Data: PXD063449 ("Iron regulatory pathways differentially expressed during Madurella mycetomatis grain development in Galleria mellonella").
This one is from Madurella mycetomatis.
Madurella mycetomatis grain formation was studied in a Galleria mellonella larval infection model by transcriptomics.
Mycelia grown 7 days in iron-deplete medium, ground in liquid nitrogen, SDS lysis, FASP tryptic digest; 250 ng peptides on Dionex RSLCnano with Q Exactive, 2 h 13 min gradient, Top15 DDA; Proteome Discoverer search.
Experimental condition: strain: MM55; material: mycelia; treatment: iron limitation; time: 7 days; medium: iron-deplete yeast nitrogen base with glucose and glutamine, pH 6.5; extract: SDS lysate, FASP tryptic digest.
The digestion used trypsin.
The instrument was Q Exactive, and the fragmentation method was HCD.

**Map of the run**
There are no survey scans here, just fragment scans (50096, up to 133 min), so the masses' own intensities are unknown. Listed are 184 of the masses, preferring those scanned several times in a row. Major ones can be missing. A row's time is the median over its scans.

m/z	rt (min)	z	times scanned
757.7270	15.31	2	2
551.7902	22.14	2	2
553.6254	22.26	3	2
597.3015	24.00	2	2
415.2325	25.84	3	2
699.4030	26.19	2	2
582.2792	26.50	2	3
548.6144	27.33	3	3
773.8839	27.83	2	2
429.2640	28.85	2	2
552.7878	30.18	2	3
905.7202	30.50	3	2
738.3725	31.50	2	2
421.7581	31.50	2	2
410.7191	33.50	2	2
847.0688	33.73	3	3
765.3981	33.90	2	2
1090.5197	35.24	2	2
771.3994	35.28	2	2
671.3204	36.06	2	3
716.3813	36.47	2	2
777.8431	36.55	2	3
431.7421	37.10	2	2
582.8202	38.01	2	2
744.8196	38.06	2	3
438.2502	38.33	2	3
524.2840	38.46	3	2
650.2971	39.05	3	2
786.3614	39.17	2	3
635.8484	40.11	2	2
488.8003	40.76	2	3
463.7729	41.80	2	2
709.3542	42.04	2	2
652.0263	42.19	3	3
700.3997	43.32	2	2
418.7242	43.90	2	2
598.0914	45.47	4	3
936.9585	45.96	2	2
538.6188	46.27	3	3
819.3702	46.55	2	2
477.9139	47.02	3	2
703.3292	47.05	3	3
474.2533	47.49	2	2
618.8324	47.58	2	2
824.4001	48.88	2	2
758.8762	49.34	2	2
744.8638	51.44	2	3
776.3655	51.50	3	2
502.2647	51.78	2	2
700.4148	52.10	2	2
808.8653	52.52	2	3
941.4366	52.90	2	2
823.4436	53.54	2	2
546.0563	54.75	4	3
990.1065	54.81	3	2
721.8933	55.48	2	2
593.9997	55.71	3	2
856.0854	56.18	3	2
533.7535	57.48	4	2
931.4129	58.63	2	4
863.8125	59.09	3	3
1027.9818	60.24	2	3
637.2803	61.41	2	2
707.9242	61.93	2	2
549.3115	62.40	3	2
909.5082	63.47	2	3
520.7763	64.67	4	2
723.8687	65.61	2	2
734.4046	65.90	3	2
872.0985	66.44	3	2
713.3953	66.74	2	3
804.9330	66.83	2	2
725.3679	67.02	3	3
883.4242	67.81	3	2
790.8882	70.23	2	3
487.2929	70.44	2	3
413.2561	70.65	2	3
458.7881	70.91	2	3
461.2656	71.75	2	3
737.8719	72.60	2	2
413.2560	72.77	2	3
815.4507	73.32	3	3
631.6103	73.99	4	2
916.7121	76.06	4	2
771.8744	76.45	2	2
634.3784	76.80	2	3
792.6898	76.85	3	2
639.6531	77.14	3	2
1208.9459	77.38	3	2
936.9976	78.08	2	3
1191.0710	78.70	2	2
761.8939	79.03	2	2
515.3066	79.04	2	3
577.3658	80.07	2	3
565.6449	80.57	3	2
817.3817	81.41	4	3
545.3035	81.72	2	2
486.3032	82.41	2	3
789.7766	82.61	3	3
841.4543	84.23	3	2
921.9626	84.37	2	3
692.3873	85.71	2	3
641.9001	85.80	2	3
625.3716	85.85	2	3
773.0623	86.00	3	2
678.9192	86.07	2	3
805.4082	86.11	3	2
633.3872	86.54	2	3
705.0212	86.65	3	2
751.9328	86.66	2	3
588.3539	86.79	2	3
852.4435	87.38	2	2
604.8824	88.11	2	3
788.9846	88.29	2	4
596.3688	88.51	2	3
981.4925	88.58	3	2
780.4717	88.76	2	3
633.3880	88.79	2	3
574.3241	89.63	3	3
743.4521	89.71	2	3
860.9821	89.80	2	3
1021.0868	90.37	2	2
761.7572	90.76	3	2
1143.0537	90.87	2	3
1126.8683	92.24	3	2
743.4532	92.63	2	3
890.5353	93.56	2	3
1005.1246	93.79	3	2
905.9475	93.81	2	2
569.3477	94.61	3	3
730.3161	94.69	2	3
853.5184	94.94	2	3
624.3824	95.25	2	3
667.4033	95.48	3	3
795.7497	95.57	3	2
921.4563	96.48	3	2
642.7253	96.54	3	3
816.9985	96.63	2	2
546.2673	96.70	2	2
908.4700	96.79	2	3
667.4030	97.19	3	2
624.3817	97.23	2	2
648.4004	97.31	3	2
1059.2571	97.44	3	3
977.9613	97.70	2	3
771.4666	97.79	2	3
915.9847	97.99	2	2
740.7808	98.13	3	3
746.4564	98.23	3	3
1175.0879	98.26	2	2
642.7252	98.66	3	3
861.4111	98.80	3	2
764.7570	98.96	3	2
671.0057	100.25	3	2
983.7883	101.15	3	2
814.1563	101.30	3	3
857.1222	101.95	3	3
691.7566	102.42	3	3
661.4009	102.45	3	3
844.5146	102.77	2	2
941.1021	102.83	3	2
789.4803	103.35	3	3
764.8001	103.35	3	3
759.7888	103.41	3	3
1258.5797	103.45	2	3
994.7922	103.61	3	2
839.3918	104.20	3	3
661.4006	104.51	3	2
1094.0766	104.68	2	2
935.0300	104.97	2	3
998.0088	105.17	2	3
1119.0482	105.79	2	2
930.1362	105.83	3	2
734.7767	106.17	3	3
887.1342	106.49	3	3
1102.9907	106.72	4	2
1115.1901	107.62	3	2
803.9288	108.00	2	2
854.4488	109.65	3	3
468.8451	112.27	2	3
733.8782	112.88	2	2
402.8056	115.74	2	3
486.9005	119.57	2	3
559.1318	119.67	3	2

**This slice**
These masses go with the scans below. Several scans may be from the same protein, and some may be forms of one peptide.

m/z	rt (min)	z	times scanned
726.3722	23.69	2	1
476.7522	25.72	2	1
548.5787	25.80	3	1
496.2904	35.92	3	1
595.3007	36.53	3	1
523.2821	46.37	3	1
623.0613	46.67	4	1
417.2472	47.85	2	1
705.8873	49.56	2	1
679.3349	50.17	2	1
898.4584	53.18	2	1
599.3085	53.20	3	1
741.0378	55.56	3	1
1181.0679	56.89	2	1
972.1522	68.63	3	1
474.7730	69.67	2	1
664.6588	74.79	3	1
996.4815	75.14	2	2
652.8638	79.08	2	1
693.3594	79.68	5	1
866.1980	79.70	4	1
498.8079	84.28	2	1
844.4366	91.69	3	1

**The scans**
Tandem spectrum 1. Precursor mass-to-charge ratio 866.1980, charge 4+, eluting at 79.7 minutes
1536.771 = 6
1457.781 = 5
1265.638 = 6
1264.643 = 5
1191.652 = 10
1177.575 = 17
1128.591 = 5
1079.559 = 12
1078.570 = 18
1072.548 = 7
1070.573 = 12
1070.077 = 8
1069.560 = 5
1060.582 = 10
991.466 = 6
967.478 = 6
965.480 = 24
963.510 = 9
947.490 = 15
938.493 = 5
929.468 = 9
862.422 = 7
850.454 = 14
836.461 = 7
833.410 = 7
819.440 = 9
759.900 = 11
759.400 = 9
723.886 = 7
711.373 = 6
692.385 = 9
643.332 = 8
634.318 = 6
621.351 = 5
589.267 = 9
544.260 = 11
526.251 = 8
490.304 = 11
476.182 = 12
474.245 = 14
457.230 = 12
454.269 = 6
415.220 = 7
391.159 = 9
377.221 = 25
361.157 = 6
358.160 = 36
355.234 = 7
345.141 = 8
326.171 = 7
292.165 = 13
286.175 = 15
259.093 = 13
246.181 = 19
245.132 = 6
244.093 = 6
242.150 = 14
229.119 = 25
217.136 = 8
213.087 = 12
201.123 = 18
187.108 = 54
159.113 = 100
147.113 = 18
Candidates:
  SVVEEVYKNEFPDLKVEHQLIDSAAMIMVK (0.99)
Fragment annotation: 147.113: y(1), 159.113: a(2), 187.108: b(2), 201.123: VE-CO internal, 213.087: PD internal, 217.136: MI-CO internal, 229.119: VE internal, 242.150: QL internal, 244.093: NE internal, 245.132: MI internal, 246.181: y(2), 259.093: EE internal, 286.175: b(3), 292.165: YK internal, 326.171: PDL internal, 345.141: DSAA internal, 355.234: QLI internal, 358.160: VEE internal, 377.221: y(3), 391.159: NEF internal, 415.220: b(4), 454.269: PDLK internal, 457.230: VVEE internal, 474.245: y(9)-H2O++, 490.304: y(4), 526.251: b(5)-H2O, 544.260: b(5), 621.351: y(5), 643.332: b(6), 692.385: y(6), 833.410: y(8)-NH3, 850.454: y(8), 965.480: y(9), 1060.582: y(19)-H2O++, 1069.560: y(19)++, 1078.570: y(10), 1177.575: b(10), 1191.652: y(11), 1264.643: y(22)++

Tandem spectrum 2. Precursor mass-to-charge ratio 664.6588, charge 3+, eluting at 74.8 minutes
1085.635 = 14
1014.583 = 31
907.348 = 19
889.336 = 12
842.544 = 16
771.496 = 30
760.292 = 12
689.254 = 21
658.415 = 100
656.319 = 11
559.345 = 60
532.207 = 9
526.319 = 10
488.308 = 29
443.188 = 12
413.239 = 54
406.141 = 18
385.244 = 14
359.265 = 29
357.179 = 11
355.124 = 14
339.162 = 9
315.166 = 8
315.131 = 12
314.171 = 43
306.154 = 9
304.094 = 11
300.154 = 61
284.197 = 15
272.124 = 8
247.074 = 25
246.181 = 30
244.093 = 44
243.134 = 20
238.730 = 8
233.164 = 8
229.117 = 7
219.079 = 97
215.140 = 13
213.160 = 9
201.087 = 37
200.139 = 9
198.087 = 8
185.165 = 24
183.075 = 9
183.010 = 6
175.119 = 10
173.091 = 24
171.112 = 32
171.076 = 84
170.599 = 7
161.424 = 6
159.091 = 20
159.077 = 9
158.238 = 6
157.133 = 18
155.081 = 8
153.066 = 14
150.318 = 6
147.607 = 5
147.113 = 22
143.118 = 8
Candidates:
  DMGGSTGTAEAGDAIVAELVK (0.99)
Fragment annotation: 143.118: VA-CO internal, 147.113: y(1), 155.081: TA-H2O internal, 159.077: TG internal, 171.112: VA internal, 173.091: TA internal, 183.075: AE-H2O internal, 185.165: IV-CO internal, 201.087: AE internal, 213.160: IV internal, 215.140: EL-CO internal, 219.079: a(2), 243.134: EL internal, 244.093: AGD internal, 246.181: y(2), 247.074: b(2), 272.124: AEA internal, 284.197: AIV internal, 300.154: DAI internal, 304.094: b(3), 314.171: AEL internal, 315.131: AGDA internal, 357.179: GDAI internal, 359.265: y(3), 413.239: IVAE internal, 488.308: y(4), 559.345: y(5), 658.415: y(6), 689.254: b(8)-H2O, 760.292: b(9)-H2O, 771.496: y(7), 842.544: y(8), 889.336: b(10)-H2O, 907.348: b(10), 1014.583: y(10), 1085.635: y(11)

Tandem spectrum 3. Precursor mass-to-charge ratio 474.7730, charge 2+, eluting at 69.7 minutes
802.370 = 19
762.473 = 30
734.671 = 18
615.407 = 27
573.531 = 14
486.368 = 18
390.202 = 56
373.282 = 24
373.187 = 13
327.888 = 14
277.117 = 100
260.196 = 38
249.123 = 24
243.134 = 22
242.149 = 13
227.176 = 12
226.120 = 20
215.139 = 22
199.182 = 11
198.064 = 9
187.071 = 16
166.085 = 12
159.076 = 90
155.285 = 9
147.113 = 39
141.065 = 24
Candidates:
  DAFELLLK (0.99)
Fragment annotation: 147.113: y(1), 159.076: a(2), 187.071: b(2), 199.182: LL-CO internal, 215.139: EL-CO internal, 227.176: LL internal, 243.134: EL internal, 249.123: FE-CO internal, 260.196: y(2), 277.117: FE internal, 373.282: y(3), 390.202: FEL internal, 486.368: y(4), 615.407: y(5), 762.473: y(6)

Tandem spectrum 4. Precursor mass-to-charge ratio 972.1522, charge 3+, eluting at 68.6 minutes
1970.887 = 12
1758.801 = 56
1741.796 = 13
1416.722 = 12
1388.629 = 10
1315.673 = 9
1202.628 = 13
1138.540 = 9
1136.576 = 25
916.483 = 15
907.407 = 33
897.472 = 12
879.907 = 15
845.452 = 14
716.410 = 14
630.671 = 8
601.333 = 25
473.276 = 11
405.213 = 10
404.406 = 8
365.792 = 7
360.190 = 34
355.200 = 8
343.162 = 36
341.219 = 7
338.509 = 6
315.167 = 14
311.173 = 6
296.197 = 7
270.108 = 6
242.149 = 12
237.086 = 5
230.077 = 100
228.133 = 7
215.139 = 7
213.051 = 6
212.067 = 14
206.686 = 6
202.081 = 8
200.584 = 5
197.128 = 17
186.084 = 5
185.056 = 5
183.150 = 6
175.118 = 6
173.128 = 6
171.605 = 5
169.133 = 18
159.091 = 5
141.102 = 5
Candidates:
  DNLLPVYLQVPSGEHDGYAEGAVVNTR as its M+1 isotope (0.90)
Fragment annotation: 169.133: PV-CO internal, 175.118: y(1), 197.128: PV internal, 202.081: a(2), 212.067: b(2)-H2O, 213.051: b(2)-NH3, 228.133: NL internal, 230.077: b(2), 242.149: LQ internal, 315.167: a(3), 341.219: NLL internal, 343.162: b(3), 360.190: PVY internal, 405.213: YLQ internal, 473.276: LPVY internal, 601.333: PVYLQ internal, 716.410: y(7), 845.452: y(8), 879.907: y(17)++, 916.483: y(9), 1136.576: y(11), 1388.629: y(13), 1741.796: y(17)-NH3, 1758.801: y(17)

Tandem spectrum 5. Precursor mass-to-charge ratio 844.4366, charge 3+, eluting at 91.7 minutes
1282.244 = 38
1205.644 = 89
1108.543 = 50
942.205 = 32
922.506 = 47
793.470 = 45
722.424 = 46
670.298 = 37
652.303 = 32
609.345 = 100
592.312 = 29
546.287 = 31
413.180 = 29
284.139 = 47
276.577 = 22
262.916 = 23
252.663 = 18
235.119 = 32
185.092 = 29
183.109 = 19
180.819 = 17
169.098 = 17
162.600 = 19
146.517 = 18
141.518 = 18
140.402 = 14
Candidates:
  SPEADAVFLDLPAPWEALPHLSR (0.90)
Fragment annotation: 169.098: PA internal, 185.092: b(2), 235.119: PH internal, 284.139: PW internal, 413.180: PWE internal, 546.287: y(9)-NH3++, 592.312: y(5)-NH3, 609.345: y(5), 652.303: b(7)-H2O, 670.298: b(7), 722.424: y(6), 793.470: y(7), 922.506: y(8), 1205.644: y(10)

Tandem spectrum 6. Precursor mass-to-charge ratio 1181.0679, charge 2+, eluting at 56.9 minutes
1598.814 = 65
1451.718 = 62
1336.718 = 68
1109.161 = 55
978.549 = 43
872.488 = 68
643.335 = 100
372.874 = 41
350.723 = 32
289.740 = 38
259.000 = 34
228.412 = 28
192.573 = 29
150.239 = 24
Candidates:
  EYDGLNAFDTTVYTKPEIER (0.90)
Fragment annotation: 872.488: y(7), 1336.718: y(11), 1598.814: y(13)

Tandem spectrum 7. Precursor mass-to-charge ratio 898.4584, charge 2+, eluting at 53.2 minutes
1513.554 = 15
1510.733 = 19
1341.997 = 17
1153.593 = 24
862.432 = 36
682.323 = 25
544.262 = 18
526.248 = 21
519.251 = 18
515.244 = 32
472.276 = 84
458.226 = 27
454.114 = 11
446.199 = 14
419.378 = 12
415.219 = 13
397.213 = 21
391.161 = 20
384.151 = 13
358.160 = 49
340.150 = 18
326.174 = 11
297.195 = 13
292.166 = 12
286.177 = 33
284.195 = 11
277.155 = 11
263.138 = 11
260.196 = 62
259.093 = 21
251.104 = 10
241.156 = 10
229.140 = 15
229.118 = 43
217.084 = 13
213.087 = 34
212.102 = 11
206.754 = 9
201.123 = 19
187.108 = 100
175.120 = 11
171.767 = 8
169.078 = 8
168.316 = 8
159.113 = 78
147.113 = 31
Relative to scan 1, this peptide measures about 1665.86 Da lighter. Recurring here: scan 1's b(2), b(3), b(4), b(5) and y(1).
Candidates:
  SVVEEVYKNEFPDLK (0.99)
Fragment annotation: 147.113: y(1), 159.113: a(2), 187.108: b(2), 201.123: VE-CO internal, 213.087: PD internal, 229.118: VE internal, 259.093: EE internal, 260.196: y(2), 263.138: VY internal, 286.177: b(3), 292.166: YK internal, 326.174: PDL internal, 340.150: VEE-H2O internal, 358.160: VEE internal, 391.161: NEF internal, 397.213: b(4)-H2O, 415.219: b(4), 472.276: y(4), 526.248: b(5)-H2O, 544.262: b(5), 862.432: y(7), 1153.593: y(9), 1510.733: y(12)

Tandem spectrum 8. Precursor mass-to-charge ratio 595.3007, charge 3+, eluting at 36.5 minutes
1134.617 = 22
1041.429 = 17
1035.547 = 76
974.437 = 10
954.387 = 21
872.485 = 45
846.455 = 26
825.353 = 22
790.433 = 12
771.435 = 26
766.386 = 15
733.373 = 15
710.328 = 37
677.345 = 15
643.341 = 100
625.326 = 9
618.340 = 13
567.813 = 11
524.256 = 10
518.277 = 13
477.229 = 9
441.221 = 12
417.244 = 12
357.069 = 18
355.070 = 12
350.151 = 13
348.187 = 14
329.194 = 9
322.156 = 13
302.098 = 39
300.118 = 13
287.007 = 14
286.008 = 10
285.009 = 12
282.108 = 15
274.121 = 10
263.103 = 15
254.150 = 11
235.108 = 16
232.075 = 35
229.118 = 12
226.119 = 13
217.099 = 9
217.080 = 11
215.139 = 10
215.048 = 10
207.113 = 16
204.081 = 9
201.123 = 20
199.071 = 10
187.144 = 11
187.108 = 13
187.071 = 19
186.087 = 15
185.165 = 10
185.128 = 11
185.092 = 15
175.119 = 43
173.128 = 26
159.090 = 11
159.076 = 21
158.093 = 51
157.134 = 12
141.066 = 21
Candidates:
  NAFDTTVYTKPEIER (0.99)
Fragment annotation: 158.093: a(2), 175.119: y(1), 186.087: b(2), 417.244: y(3), 518.277: y(8)++, 567.813: y(9)++, 618.340: y(10)++, 625.326: y(5)-H2O, 643.341: y(5), 771.435: y(6), 872.485: y(7), 1035.547: y(8), 1134.617: y(9)

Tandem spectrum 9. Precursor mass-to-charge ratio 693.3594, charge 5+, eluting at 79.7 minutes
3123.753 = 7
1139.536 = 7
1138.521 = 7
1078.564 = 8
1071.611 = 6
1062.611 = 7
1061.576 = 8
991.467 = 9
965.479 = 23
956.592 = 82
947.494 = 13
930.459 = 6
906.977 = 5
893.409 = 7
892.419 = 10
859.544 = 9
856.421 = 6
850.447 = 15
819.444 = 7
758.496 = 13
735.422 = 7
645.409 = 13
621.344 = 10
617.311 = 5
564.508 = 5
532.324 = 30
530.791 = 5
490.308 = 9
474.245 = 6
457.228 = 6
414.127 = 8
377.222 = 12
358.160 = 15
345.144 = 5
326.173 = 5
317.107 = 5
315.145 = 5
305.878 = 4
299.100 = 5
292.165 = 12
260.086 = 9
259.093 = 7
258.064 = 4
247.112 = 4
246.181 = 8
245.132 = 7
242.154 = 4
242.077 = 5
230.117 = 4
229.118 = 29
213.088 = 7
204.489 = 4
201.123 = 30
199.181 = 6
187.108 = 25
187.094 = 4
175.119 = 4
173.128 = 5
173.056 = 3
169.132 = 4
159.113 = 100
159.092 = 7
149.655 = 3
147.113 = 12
Candidates:
  SVVEEVYKNEFPDLKVEHQLIDSAAMIMVK as its M+1 isotope (0.85)
Fragment annotation: 147.113: y(1), 159.113: a(2), 187.108: b(2), 246.181: y(2), 326.173: PDL internal, 358.160: VEE internal, 377.222: y(3), 457.228: VVEE internal, 490.308: y(4), 621.344: y(5), 850.447: y(8), 965.479: y(9), 1078.564: y(10)

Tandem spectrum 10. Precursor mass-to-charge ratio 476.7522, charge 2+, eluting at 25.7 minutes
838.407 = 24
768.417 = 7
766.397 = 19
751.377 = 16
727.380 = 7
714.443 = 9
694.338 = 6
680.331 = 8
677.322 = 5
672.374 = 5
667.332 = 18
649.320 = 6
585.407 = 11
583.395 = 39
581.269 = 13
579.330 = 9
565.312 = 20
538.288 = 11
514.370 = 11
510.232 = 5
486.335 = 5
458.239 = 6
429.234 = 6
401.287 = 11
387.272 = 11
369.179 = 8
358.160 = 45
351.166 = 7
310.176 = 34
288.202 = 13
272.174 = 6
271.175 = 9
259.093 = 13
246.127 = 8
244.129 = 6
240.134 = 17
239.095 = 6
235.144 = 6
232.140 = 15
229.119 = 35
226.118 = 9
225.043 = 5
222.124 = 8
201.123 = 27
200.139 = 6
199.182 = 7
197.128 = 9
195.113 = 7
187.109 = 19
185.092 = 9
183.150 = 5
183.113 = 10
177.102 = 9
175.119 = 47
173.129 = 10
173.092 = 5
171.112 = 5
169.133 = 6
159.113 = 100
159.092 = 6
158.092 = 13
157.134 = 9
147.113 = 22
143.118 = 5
Against scan 7, the neutral mass is about 843.41 Da lighter. Shared peaks include that scan's b(2) and y(1). Shifted by that mass: scan 7's y(9) to 310.176 (y(2) here), y(12) to 667.332 (y(5) here).
Candidates:
  SVVEEVYK (0.85)
Fragment annotation: 147.113: y(1), 159.113: a(2), 187.109: b(2), 310.176: y(2), 358.160: VEE internal, 538.288: y(4), 649.320: y(5)-H2O, 667.332: y(5), 766.397: y(6)

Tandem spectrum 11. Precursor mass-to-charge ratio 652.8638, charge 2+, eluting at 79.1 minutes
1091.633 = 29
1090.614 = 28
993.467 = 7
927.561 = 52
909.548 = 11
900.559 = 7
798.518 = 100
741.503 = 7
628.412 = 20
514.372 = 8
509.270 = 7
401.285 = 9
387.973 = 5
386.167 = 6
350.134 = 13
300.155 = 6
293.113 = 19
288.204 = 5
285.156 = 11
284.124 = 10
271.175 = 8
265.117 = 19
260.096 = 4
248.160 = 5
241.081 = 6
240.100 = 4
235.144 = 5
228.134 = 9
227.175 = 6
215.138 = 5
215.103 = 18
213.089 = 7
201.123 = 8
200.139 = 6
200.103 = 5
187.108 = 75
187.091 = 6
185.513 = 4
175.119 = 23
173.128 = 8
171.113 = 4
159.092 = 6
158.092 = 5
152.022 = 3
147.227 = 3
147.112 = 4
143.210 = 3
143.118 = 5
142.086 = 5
Candidates:
  DVYEGINLLLR (0.99)
Fragment annotation: 143.118: GI-CO internal, 158.092: y(1)-NH3, 171.113: GI internal, 175.119: y(1), 187.108: a(2), 200.139: IN-CO internal, 215.103: b(2), 227.175: LL internal, 228.134: IN internal, 265.117: YE-CO internal, 271.175: y(2)-NH3, 285.156: GIN internal, 288.204: y(2), 293.113: YE internal, 300.155: EGI internal, 350.134: YEG internal, 401.285: y(3), 514.372: y(4), 628.412: y(5), 741.503: y(6), 798.518: y(7), 909.548: y(8)-H2O, 927.561: y(8), 1090.614: y(9)

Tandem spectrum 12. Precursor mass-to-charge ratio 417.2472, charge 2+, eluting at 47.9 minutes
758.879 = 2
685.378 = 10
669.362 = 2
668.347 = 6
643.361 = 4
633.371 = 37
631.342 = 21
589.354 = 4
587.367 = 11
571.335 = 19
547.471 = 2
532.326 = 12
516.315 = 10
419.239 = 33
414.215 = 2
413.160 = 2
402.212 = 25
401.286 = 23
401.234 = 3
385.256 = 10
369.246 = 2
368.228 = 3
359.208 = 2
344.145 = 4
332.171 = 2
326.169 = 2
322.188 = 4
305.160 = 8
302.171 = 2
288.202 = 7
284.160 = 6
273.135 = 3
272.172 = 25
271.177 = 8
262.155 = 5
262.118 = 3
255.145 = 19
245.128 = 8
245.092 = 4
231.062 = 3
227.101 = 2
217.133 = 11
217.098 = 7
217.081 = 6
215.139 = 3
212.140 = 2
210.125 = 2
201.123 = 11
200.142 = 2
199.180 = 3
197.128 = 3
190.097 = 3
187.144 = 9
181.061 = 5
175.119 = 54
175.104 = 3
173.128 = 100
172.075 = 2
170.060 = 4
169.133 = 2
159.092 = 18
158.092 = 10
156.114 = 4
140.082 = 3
Candidates:
  SLTLPFR (0.98)
Fragment annotation: 158.092: y(1)-NH3, 173.128: a(2), 175.119: y(1), 187.144: LT-CO internal, 197.128: LT-H2O internal, 201.123: b(2), 215.139: LT internal, 217.133: PF-CO internal, 245.128: PF internal, 284.160: b(3)-H2O, 302.171: b(3), 305.160: y(2)-NH3, 322.188: y(2), 402.212: y(3)-NH3, 419.239: y(3), 532.326: y(4), 633.371: y(5)

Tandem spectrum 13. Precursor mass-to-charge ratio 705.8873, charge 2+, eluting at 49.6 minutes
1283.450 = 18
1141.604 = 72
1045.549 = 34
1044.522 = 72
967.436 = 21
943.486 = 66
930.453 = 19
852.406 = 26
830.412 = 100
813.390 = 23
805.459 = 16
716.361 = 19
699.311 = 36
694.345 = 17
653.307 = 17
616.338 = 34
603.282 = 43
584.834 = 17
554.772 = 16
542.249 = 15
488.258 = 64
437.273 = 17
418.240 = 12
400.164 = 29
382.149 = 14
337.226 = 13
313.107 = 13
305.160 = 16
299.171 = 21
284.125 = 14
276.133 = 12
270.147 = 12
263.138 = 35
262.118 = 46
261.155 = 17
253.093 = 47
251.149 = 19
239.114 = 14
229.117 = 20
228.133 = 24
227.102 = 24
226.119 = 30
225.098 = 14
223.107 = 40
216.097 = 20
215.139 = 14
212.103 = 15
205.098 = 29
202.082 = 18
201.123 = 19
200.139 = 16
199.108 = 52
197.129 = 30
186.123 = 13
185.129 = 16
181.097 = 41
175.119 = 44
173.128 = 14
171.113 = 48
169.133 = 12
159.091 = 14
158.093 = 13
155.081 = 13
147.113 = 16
Candidates:
  LGVPTINLDQQGR (0.99)
Fragment annotation: 158.093: y(1)-NH3, 171.113: b(2), 175.119: y(1), 488.258: y(4), 603.282: y(5), 716.361: y(6), 813.390: y(7)-NH3, 830.412: y(7), 943.486: y(8), 1141.604: y(10)

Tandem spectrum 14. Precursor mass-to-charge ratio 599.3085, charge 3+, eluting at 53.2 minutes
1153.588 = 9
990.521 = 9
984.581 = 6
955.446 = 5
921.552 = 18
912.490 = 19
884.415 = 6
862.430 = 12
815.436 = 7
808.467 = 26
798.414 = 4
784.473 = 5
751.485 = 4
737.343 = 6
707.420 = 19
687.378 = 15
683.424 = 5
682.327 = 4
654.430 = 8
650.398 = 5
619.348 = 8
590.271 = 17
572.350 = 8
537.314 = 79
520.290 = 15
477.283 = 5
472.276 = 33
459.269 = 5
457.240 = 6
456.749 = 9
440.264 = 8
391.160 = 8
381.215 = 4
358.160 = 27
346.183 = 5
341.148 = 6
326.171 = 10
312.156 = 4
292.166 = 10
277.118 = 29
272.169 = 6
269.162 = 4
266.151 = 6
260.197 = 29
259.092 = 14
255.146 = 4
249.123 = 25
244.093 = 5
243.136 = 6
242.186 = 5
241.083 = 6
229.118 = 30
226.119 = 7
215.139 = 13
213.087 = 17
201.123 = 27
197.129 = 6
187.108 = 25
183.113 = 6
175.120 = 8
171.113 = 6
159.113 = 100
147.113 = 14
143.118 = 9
Same neutral mass as scan 7, in a different charge state and at about the same time. Shared peaks include that scan's b(2), y(1), y(2), y(4), y(7) and y(9).
Candidates:
  SVVEEVYKNEFPDLK (0.99)
Fragment annotation: 147.113: y(1), 159.113: a(2), 187.108: b(2), 242.186: y(2)-H2O, 260.197: y(2), 326.171: PDL internal, 358.160: VEE internal, 391.160: NEF internal, 472.276: y(4), 619.348: y(5), 862.430: y(7), 990.521: y(8), 1153.588: y(9)

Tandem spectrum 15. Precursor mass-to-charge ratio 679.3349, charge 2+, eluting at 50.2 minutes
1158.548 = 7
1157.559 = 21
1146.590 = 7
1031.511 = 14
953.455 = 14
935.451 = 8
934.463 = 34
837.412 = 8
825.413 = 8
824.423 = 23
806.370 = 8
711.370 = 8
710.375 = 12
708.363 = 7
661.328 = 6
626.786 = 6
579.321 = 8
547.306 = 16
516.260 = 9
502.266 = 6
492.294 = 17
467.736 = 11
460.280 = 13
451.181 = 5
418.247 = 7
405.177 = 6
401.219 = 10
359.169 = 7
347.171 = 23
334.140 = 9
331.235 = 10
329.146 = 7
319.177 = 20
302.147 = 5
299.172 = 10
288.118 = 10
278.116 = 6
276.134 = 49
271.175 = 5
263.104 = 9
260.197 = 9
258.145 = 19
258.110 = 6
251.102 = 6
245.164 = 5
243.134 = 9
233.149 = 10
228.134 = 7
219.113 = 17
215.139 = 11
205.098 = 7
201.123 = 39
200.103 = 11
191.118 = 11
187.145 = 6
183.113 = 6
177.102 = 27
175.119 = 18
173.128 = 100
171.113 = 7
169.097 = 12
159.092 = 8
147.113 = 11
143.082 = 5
Candidates:
  SLGFENYSEALK (0.99)
Fragment annotation: 147.113: y(1), 173.128: a(2), 183.113: b(2)-H2O, 201.123: b(2), 258.145: b(3), 260.197: y(2), 288.118: SEA internal, 331.235: y(3), 334.140: GFE internal, 347.171: y(6)-NH3++, 451.181: YSEA internal, 460.280: y(4), 547.306: y(5), 710.375: y(6), 824.423: y(7), 935.451: y(8)-H2O, 953.455: y(8), 1157.559: y(10)

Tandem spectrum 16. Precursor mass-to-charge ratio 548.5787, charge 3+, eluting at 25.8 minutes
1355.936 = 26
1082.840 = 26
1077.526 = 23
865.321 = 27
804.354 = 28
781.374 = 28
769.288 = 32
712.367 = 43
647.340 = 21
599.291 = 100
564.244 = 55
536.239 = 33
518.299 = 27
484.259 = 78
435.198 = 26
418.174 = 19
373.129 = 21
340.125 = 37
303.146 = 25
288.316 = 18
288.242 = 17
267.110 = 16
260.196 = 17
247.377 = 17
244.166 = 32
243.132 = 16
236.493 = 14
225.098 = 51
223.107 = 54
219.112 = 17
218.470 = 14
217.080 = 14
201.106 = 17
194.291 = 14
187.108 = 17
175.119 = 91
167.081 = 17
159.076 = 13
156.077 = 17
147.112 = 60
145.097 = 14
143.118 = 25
Candidates:
  SHDPMSNYLDATHR (0.99)
Fragment annotation: 175.119: y(1), 225.098: b(2), 340.125: b(3), 484.259: y(4), 599.291: y(5), 712.367: y(6), 769.288: b(7)

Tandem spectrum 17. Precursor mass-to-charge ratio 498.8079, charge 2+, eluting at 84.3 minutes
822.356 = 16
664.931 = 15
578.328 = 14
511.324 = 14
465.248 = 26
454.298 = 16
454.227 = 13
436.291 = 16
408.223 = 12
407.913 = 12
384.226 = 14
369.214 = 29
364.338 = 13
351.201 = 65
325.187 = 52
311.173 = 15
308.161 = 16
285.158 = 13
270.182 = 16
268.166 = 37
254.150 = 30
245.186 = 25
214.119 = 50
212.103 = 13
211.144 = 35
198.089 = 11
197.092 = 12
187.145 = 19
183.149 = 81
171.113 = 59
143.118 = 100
Candidates:
  GIVNPIGTIL (0.65)
Fragment annotation: 143.118: a(2), 171.113: b(2), 245.186: y(2), 268.166: PIG internal, 270.182: b(3), 311.173: VNP internal, 325.187: NPI internal, 369.214: PIGT internal, 384.226: b(4)

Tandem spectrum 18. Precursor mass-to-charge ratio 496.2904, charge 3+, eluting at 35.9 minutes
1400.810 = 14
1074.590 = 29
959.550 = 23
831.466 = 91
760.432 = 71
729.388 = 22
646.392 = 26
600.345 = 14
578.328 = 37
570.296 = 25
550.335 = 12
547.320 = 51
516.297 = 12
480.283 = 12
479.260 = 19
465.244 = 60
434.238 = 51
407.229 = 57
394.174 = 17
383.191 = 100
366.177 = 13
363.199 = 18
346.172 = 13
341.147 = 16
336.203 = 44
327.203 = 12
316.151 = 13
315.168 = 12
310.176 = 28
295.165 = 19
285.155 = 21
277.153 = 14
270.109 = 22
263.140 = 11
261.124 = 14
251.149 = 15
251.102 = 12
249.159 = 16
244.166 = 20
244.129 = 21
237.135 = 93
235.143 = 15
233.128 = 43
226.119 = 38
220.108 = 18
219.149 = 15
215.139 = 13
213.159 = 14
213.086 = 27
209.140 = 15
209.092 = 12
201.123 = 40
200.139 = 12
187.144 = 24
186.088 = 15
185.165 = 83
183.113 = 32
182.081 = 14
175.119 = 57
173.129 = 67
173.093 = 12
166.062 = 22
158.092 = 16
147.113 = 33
Candidates:
  VISLDKANVLATSR (0.99)
Fragment annotation: 158.092: y(1)-NH3, 175.119: y(1), 185.165: a(2), 213.159: b(2), 285.155: ANV internal, 315.168: DKA internal, 316.151: SLD internal, 327.203: NVL internal, 346.172: y(3)-NH3, 363.199: y(3), 407.229: y(8)-H2O++, 434.238: y(4), 480.283: y(9)++, 547.320: y(5), 646.392: y(6), 760.432: y(7), 831.466: y(8), 959.550: y(9), 1074.590: y(10)
Probable second peptide in the scan: VHVELPDQYPYK [z=3] - 147.113: y(1), 237.135: b(2), 310.176: y(2), 336.203: b(3), 465.244: b(4), 570.296: y(4), 578.328: b(5)

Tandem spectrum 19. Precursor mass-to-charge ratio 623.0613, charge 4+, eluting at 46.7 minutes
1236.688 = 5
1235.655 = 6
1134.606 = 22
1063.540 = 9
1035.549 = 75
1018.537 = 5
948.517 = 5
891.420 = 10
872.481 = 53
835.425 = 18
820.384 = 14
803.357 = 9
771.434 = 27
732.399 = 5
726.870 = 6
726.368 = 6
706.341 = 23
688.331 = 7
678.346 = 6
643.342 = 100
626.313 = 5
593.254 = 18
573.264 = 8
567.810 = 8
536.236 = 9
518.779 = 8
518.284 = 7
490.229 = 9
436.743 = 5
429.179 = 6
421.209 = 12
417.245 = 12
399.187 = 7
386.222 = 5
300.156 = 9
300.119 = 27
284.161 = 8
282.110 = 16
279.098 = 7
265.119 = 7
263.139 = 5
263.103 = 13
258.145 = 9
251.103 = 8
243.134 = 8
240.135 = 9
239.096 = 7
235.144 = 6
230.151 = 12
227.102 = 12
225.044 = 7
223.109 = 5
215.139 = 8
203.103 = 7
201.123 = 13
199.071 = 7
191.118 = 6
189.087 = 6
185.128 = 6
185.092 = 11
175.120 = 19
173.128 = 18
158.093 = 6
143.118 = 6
Relative to scan 8, this peptide measures about 705.34 Da heavier. Shared peaks include scan 8's y(3), y(5), y(6), y(7), y(8), y(8)++, y(9) and y(9)++. Moved by the same mass: that scan's b(2) to 891.420 (b(8) here).
Candidates:
  KEYDGLNAFDTTVYTKPEIER (0.99)
Fragment annotation: 158.093: y(1)-NH3, 173.128: TV-CO internal, 175.120: y(1), 185.092: TT-H2O internal, 201.123: TV internal, 203.103: TT internal, 215.139: EI-CO internal, 227.102: PE internal, 230.151: a(2), 235.144: VY-CO internal, 240.135: b(2)-H2O, 243.134: EI internal, 251.103: YD-CO internal, 258.145: b(2), 263.103: FD internal, 263.139: VY internal, 265.119: YT internal, 279.098: YD internal, 386.222: y(6)++, 417.245: y(3), 421.209: b(3), 436.743: y(7)++, 518.284: y(8)++, 536.236: b(4), 567.810: y(9)++, 593.254: b(5), 626.313: y(5)-NH3, 643.342: y(5), 678.346: a(6), 688.331: b(6)-H2O, 706.341: b(6), 726.368: y(12)++, 726.870: y(12)++ isotope, 771.434: y(6), 803.357: b(7)-NH3, 820.384: b(7), 835.425: y(14)++, 872.481: y(7), 891.420: b(8), 1018.537: y(8)-NH3, 1035.549: y(8), 1134.606: y(9), 1235.655: y(10)

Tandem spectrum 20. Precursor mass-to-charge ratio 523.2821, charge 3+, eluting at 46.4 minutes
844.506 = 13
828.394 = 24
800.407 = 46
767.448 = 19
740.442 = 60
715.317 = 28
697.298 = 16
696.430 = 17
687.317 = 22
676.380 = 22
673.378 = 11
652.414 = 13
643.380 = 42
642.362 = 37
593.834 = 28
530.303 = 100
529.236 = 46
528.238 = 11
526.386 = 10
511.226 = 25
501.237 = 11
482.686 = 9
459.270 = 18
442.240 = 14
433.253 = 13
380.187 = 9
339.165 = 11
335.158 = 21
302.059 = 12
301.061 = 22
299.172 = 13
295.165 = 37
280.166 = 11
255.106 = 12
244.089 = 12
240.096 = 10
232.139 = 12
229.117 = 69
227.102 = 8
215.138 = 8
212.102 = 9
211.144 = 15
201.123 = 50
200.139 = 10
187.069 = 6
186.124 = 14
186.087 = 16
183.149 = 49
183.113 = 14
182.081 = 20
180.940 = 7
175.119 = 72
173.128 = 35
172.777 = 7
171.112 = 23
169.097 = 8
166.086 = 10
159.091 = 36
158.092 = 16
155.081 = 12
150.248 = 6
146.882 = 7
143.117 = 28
Candidates:
  EQDRWLPIANVAR (0.99)
Fragment annotation: 158.092: y(1)-NH3, 159.091: immonium W, 175.119: y(1), 240.096: b(2)-H2O, 299.172: IAN internal, 442.240: y(4)-NH3, 459.270: y(4), 511.226: b(4)-H2O, 529.236: b(4), 530.303: y(5), 643.380: y(6), 687.317: a(5), 697.298: b(5)-H2O, 715.317: b(5), 740.442: y(7), 800.407: a(6), 828.394: b(6)

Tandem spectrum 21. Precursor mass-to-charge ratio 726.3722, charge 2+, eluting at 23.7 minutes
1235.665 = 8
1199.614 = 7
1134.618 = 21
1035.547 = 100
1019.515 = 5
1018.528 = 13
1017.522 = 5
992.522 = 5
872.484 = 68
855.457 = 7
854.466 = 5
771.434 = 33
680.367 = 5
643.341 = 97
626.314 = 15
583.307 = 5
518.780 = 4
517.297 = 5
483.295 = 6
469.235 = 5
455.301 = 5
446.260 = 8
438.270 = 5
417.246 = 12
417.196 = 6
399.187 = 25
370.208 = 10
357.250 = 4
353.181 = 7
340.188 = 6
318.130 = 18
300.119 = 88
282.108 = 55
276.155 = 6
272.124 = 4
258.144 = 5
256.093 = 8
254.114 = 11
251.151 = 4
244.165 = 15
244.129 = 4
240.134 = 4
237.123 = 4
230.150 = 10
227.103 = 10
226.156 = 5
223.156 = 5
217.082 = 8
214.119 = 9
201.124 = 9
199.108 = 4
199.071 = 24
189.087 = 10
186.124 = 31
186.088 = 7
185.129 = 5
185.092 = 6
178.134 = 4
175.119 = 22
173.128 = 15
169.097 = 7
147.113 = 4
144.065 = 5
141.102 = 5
Compared with scan 8, the neutral mass is about 332.15 Da lighter. Shared peaks include that scan's y(1), y(3), y(5), y(6), y(7), y(8) and y(9).
Candidates:
  DTTVYTKPEIER (0.99)
Fragment annotation: 173.128: TV-CO internal, 175.119: y(1), 189.087: a(2), 199.071: b(2)-H2O, 199.108: PE-CO internal, 201.124: TV internal, 217.082: b(2), 226.156: KP internal, 227.103: PE internal, 230.150: TK internal, 300.119: b(3)-H2O, 318.130: b(3), 340.188: PEI internal, 399.187: b(4)-H2O, 417.196: b(4), 417.246: y(3), 626.314: y(5)-NH3, 643.341: y(5), 771.434: y(6), 854.466: y(7)-H2O, 855.457: y(7)-NH3, 872.484: y(7), 1018.528: y(8)-NH3, 1035.547: y(8), 1134.618: y(9), 1235.665: y(10)

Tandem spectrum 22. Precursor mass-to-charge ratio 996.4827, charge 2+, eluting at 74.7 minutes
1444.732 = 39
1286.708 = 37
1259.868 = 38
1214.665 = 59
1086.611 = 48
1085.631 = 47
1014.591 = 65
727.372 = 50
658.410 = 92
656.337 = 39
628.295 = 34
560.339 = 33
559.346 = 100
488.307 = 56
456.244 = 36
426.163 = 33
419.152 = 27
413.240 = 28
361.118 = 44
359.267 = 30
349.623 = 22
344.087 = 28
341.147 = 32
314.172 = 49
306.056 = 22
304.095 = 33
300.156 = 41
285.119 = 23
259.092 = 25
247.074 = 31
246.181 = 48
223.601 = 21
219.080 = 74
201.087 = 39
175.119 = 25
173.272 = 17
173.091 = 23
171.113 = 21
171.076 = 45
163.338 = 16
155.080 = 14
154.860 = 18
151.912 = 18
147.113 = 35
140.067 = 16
Same neutral mass as scan 2, in a different charge state and at about the same time. Shared peaks include scan 2's y(1), y(2), y(3), y(4), y(5), y(6), y(10) and y(11).
Candidates:
  DMGGSTGTAEAGDAIVAELVK (0.99)
Fragment annotation: 147.113: y(1), 155.080: TA-H2O internal, 171.113: VA internal, 173.091: TA internal, 201.087: AE internal, 219.080: a(2), 246.181: y(2), 247.074: b(2), 300.156: DAI internal, 304.095: b(3), 314.172: AEL internal, 359.267: y(3), 361.118: b(4), 413.240: IVAE internal, 488.307: y(4), 559.346: y(5), 658.410: y(6), 1014.591: y(10), 1085.631: y(11), 1214.665: y(12)

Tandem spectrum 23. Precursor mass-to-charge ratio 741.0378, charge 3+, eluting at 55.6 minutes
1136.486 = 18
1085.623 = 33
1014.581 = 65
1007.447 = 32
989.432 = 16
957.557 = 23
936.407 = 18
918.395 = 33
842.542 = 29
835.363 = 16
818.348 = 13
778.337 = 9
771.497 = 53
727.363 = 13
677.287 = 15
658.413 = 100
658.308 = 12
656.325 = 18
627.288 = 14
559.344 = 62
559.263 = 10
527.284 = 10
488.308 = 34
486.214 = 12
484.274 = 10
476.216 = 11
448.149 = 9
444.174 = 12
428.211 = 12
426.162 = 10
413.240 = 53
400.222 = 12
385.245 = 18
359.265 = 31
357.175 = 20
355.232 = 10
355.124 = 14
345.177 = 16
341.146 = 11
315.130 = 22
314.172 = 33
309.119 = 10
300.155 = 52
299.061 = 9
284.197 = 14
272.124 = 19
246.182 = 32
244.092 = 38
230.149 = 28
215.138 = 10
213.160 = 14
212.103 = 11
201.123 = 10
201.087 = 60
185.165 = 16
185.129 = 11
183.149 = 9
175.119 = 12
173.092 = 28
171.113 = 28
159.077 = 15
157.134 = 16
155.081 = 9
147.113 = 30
Against scan 2, the neutral mass is about 229.14 Da heavier. The peaks in common include that scan's y(3), y(4), y(5), y(6), y(7), y(8), y(10) and y(11). Moved by the same mass: scan 2's b(2) to 476.216 (b(4) here), b(10) to 1136.486 (b(12) here).
Candidates:
  TKDMGGSTGTAEAGDAIVAELVK (0.99)
Fragment annotation: 147.113: y(1), 157.134: AI-CO internal, 159.077: TG internal, 171.113: VA internal, 173.092: b(3)++, 185.129: AI internal, 185.165: IV-CO internal, 201.087: AE internal, 213.160: IV internal, 230.149: b(2), 244.092: AGD internal, 246.182: y(2), 272.124: AEA internal, 284.197: AIV internal, 300.155: DAI internal, 314.172: AEL internal, 315.130: AGDA internal, 345.177: b(3), 355.232: AIVA internal, 357.175: GDAI internal, 359.265: y(3), 413.240: IVAE internal, 476.216: b(4), 488.308: y(4), 559.344: y(5), 658.413: y(6), 677.287: b(7), 771.497: y(7), 778.337: b(8), 835.363: b(9), 842.542: y(8), 918.395: b(10)-H2O, 936.407: b(10), 957.557: y(9), 989.432: b(11)-H2O, 1007.447: b(11), 1014.581: y(10), 1085.623: y(11), 1136.486: b(12)

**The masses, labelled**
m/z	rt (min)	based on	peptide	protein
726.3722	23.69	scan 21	DTTVYTKPEIER	3-isopropylmalate dehydrogenase (A0A175VWJ3)
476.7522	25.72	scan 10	SVVEEVYK	3-isopropylmalate dehydrogenase (A0A175VWJ3)
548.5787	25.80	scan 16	SHDPMSNYLDATHR	Respiratory supercomplex factor 2, mitochondrial (A0A175W9T8)
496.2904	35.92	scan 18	VISLDKANVLATSR	3-isopropylmalate dehydrogenase (A0A175VWJ3)
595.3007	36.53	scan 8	NAFDTTVYTKPEIER	3-isopropylmalate dehydrogenase (A0A175VWJ3)
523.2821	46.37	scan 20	EQDRWLPIANVAR	Nuclear transcription factor Y subunit beta (A0A175VUW4)
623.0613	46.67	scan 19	KEYDGLNAFDTTVYTKPEIER	3-isopropylmalate dehydrogenase (A0A175VWJ3)
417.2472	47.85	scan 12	SLTLPFR	Respiratory supercomplex factor 2, mitochondrial (A0A175W9T8)
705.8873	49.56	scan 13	LGVPTINLDQQGR	Pre-mRNA-splicing factor (A0A175W7W8)
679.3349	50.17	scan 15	SLGFENYSEALK	Nuclear transcription factor Y subunit beta (A0A175VUW4)
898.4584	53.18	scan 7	SVVEEVYKNEFPDLK	3-isopropylmalate dehydrogenase (A0A175VWJ3)
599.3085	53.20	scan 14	SVVEEVYKNEFPDLK	3-isopropylmalate dehydrogenase (A0A175VWJ3)
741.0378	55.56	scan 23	TKDMGGSTGTAEAGDAIVAELVK	3-isopropylmalate dehydrogenase (A0A175VWJ3)
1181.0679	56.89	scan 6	EYDGLNAFDTTVYTKPEIER	3-isopropylmalate dehydrogenase (A0A175VWJ3)
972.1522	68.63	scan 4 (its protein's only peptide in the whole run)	DNLLPVYLQVPSGEHDGYAEGAVVNTR as its M+1 isotope	tRNA (adenine(58)-N(1))-methyltransferase catalytic subunit TRM61 (A0A175VZC6) (rests on one peptide)
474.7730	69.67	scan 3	DAFELLLK	Pre-mRNA-splicing factor (A0A175W7W8)
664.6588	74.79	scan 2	DMGGSTGTAEAGDAIVAELVK	3-isopropylmalate dehydrogenase (A0A175VWJ3)
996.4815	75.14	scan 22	DMGGSTGTAEAGDAIVAELVK	3-isopropylmalate dehydrogenase (A0A175VWJ3)
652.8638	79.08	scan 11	DVYEGINLLLR	Pre-mRNA-splicing factor (A0A175W7W8)
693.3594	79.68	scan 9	SVVEEVYKNEFPDLKVEHQLIDSAAMIMVK as its M+1 isotope	3-isopropylmalate dehydrogenase (A0A175VWJ3)
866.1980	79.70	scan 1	SVVEEVYKNEFPDLKVEHQLIDSAAMIMVK	3-isopropylmalate dehydrogenase (A0A175VWJ3)
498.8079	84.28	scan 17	GIVNPIGTIL (uncertain)	3-isopropylmalate dehydrogenase (A0A175VWJ3), if the peptide is right
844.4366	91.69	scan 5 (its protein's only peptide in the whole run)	SPEADAVFLDLPAPWEALPHLSR	tRNA (adenine(58)-N(1))-methyltransferase catalytic subunit TRM61 (A0A175VZC6) (rests on one peptide)

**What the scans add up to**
- Scans 1, 2, 6, 7, 8, 9, 10, 14, 18, 19, 21, 22 and 23: 10 peptides of 3-isopropylmalate dehydrogenase (MMYC01_207735, A0A175VWJ3). These scans cover residues 148-168, 185-198, 202-231 and 337-359 of its 363 residues. Scan 17 may belong here too.
- Scans 3, 11 and 13: 3 peptides of Pre-mRNA-splicing factor (MMYC01_203300, A0A175W7W8). These scans cover residues 652-662, 1132-1144 and 1307-1314 of its 1423 residues.
- Scans 4 and 5: 2 peptides of tRNA (adenine(58)-N(1))-methyltransferase catalytic subunit TRM61 (MMYC01_204889, A0A175VZC6). These scans cover residues 32-58 and 253-275 of its 517 residues.
- Scans 12 and 16: 2 peptides of Respiratory supercomplex factor 2, mitochondrial (MMYC01_202890, A0A175W9T8). These scans cover residues 47-53 and 79-92 of its 245 residues.
- Scans 15 and 20: 2 peptides of Nuclear transcription factor Y subunit beta (MMYC01_207434, A0A175VUW4). These scans cover residues 44-56 and 114-125 of its 199 residues.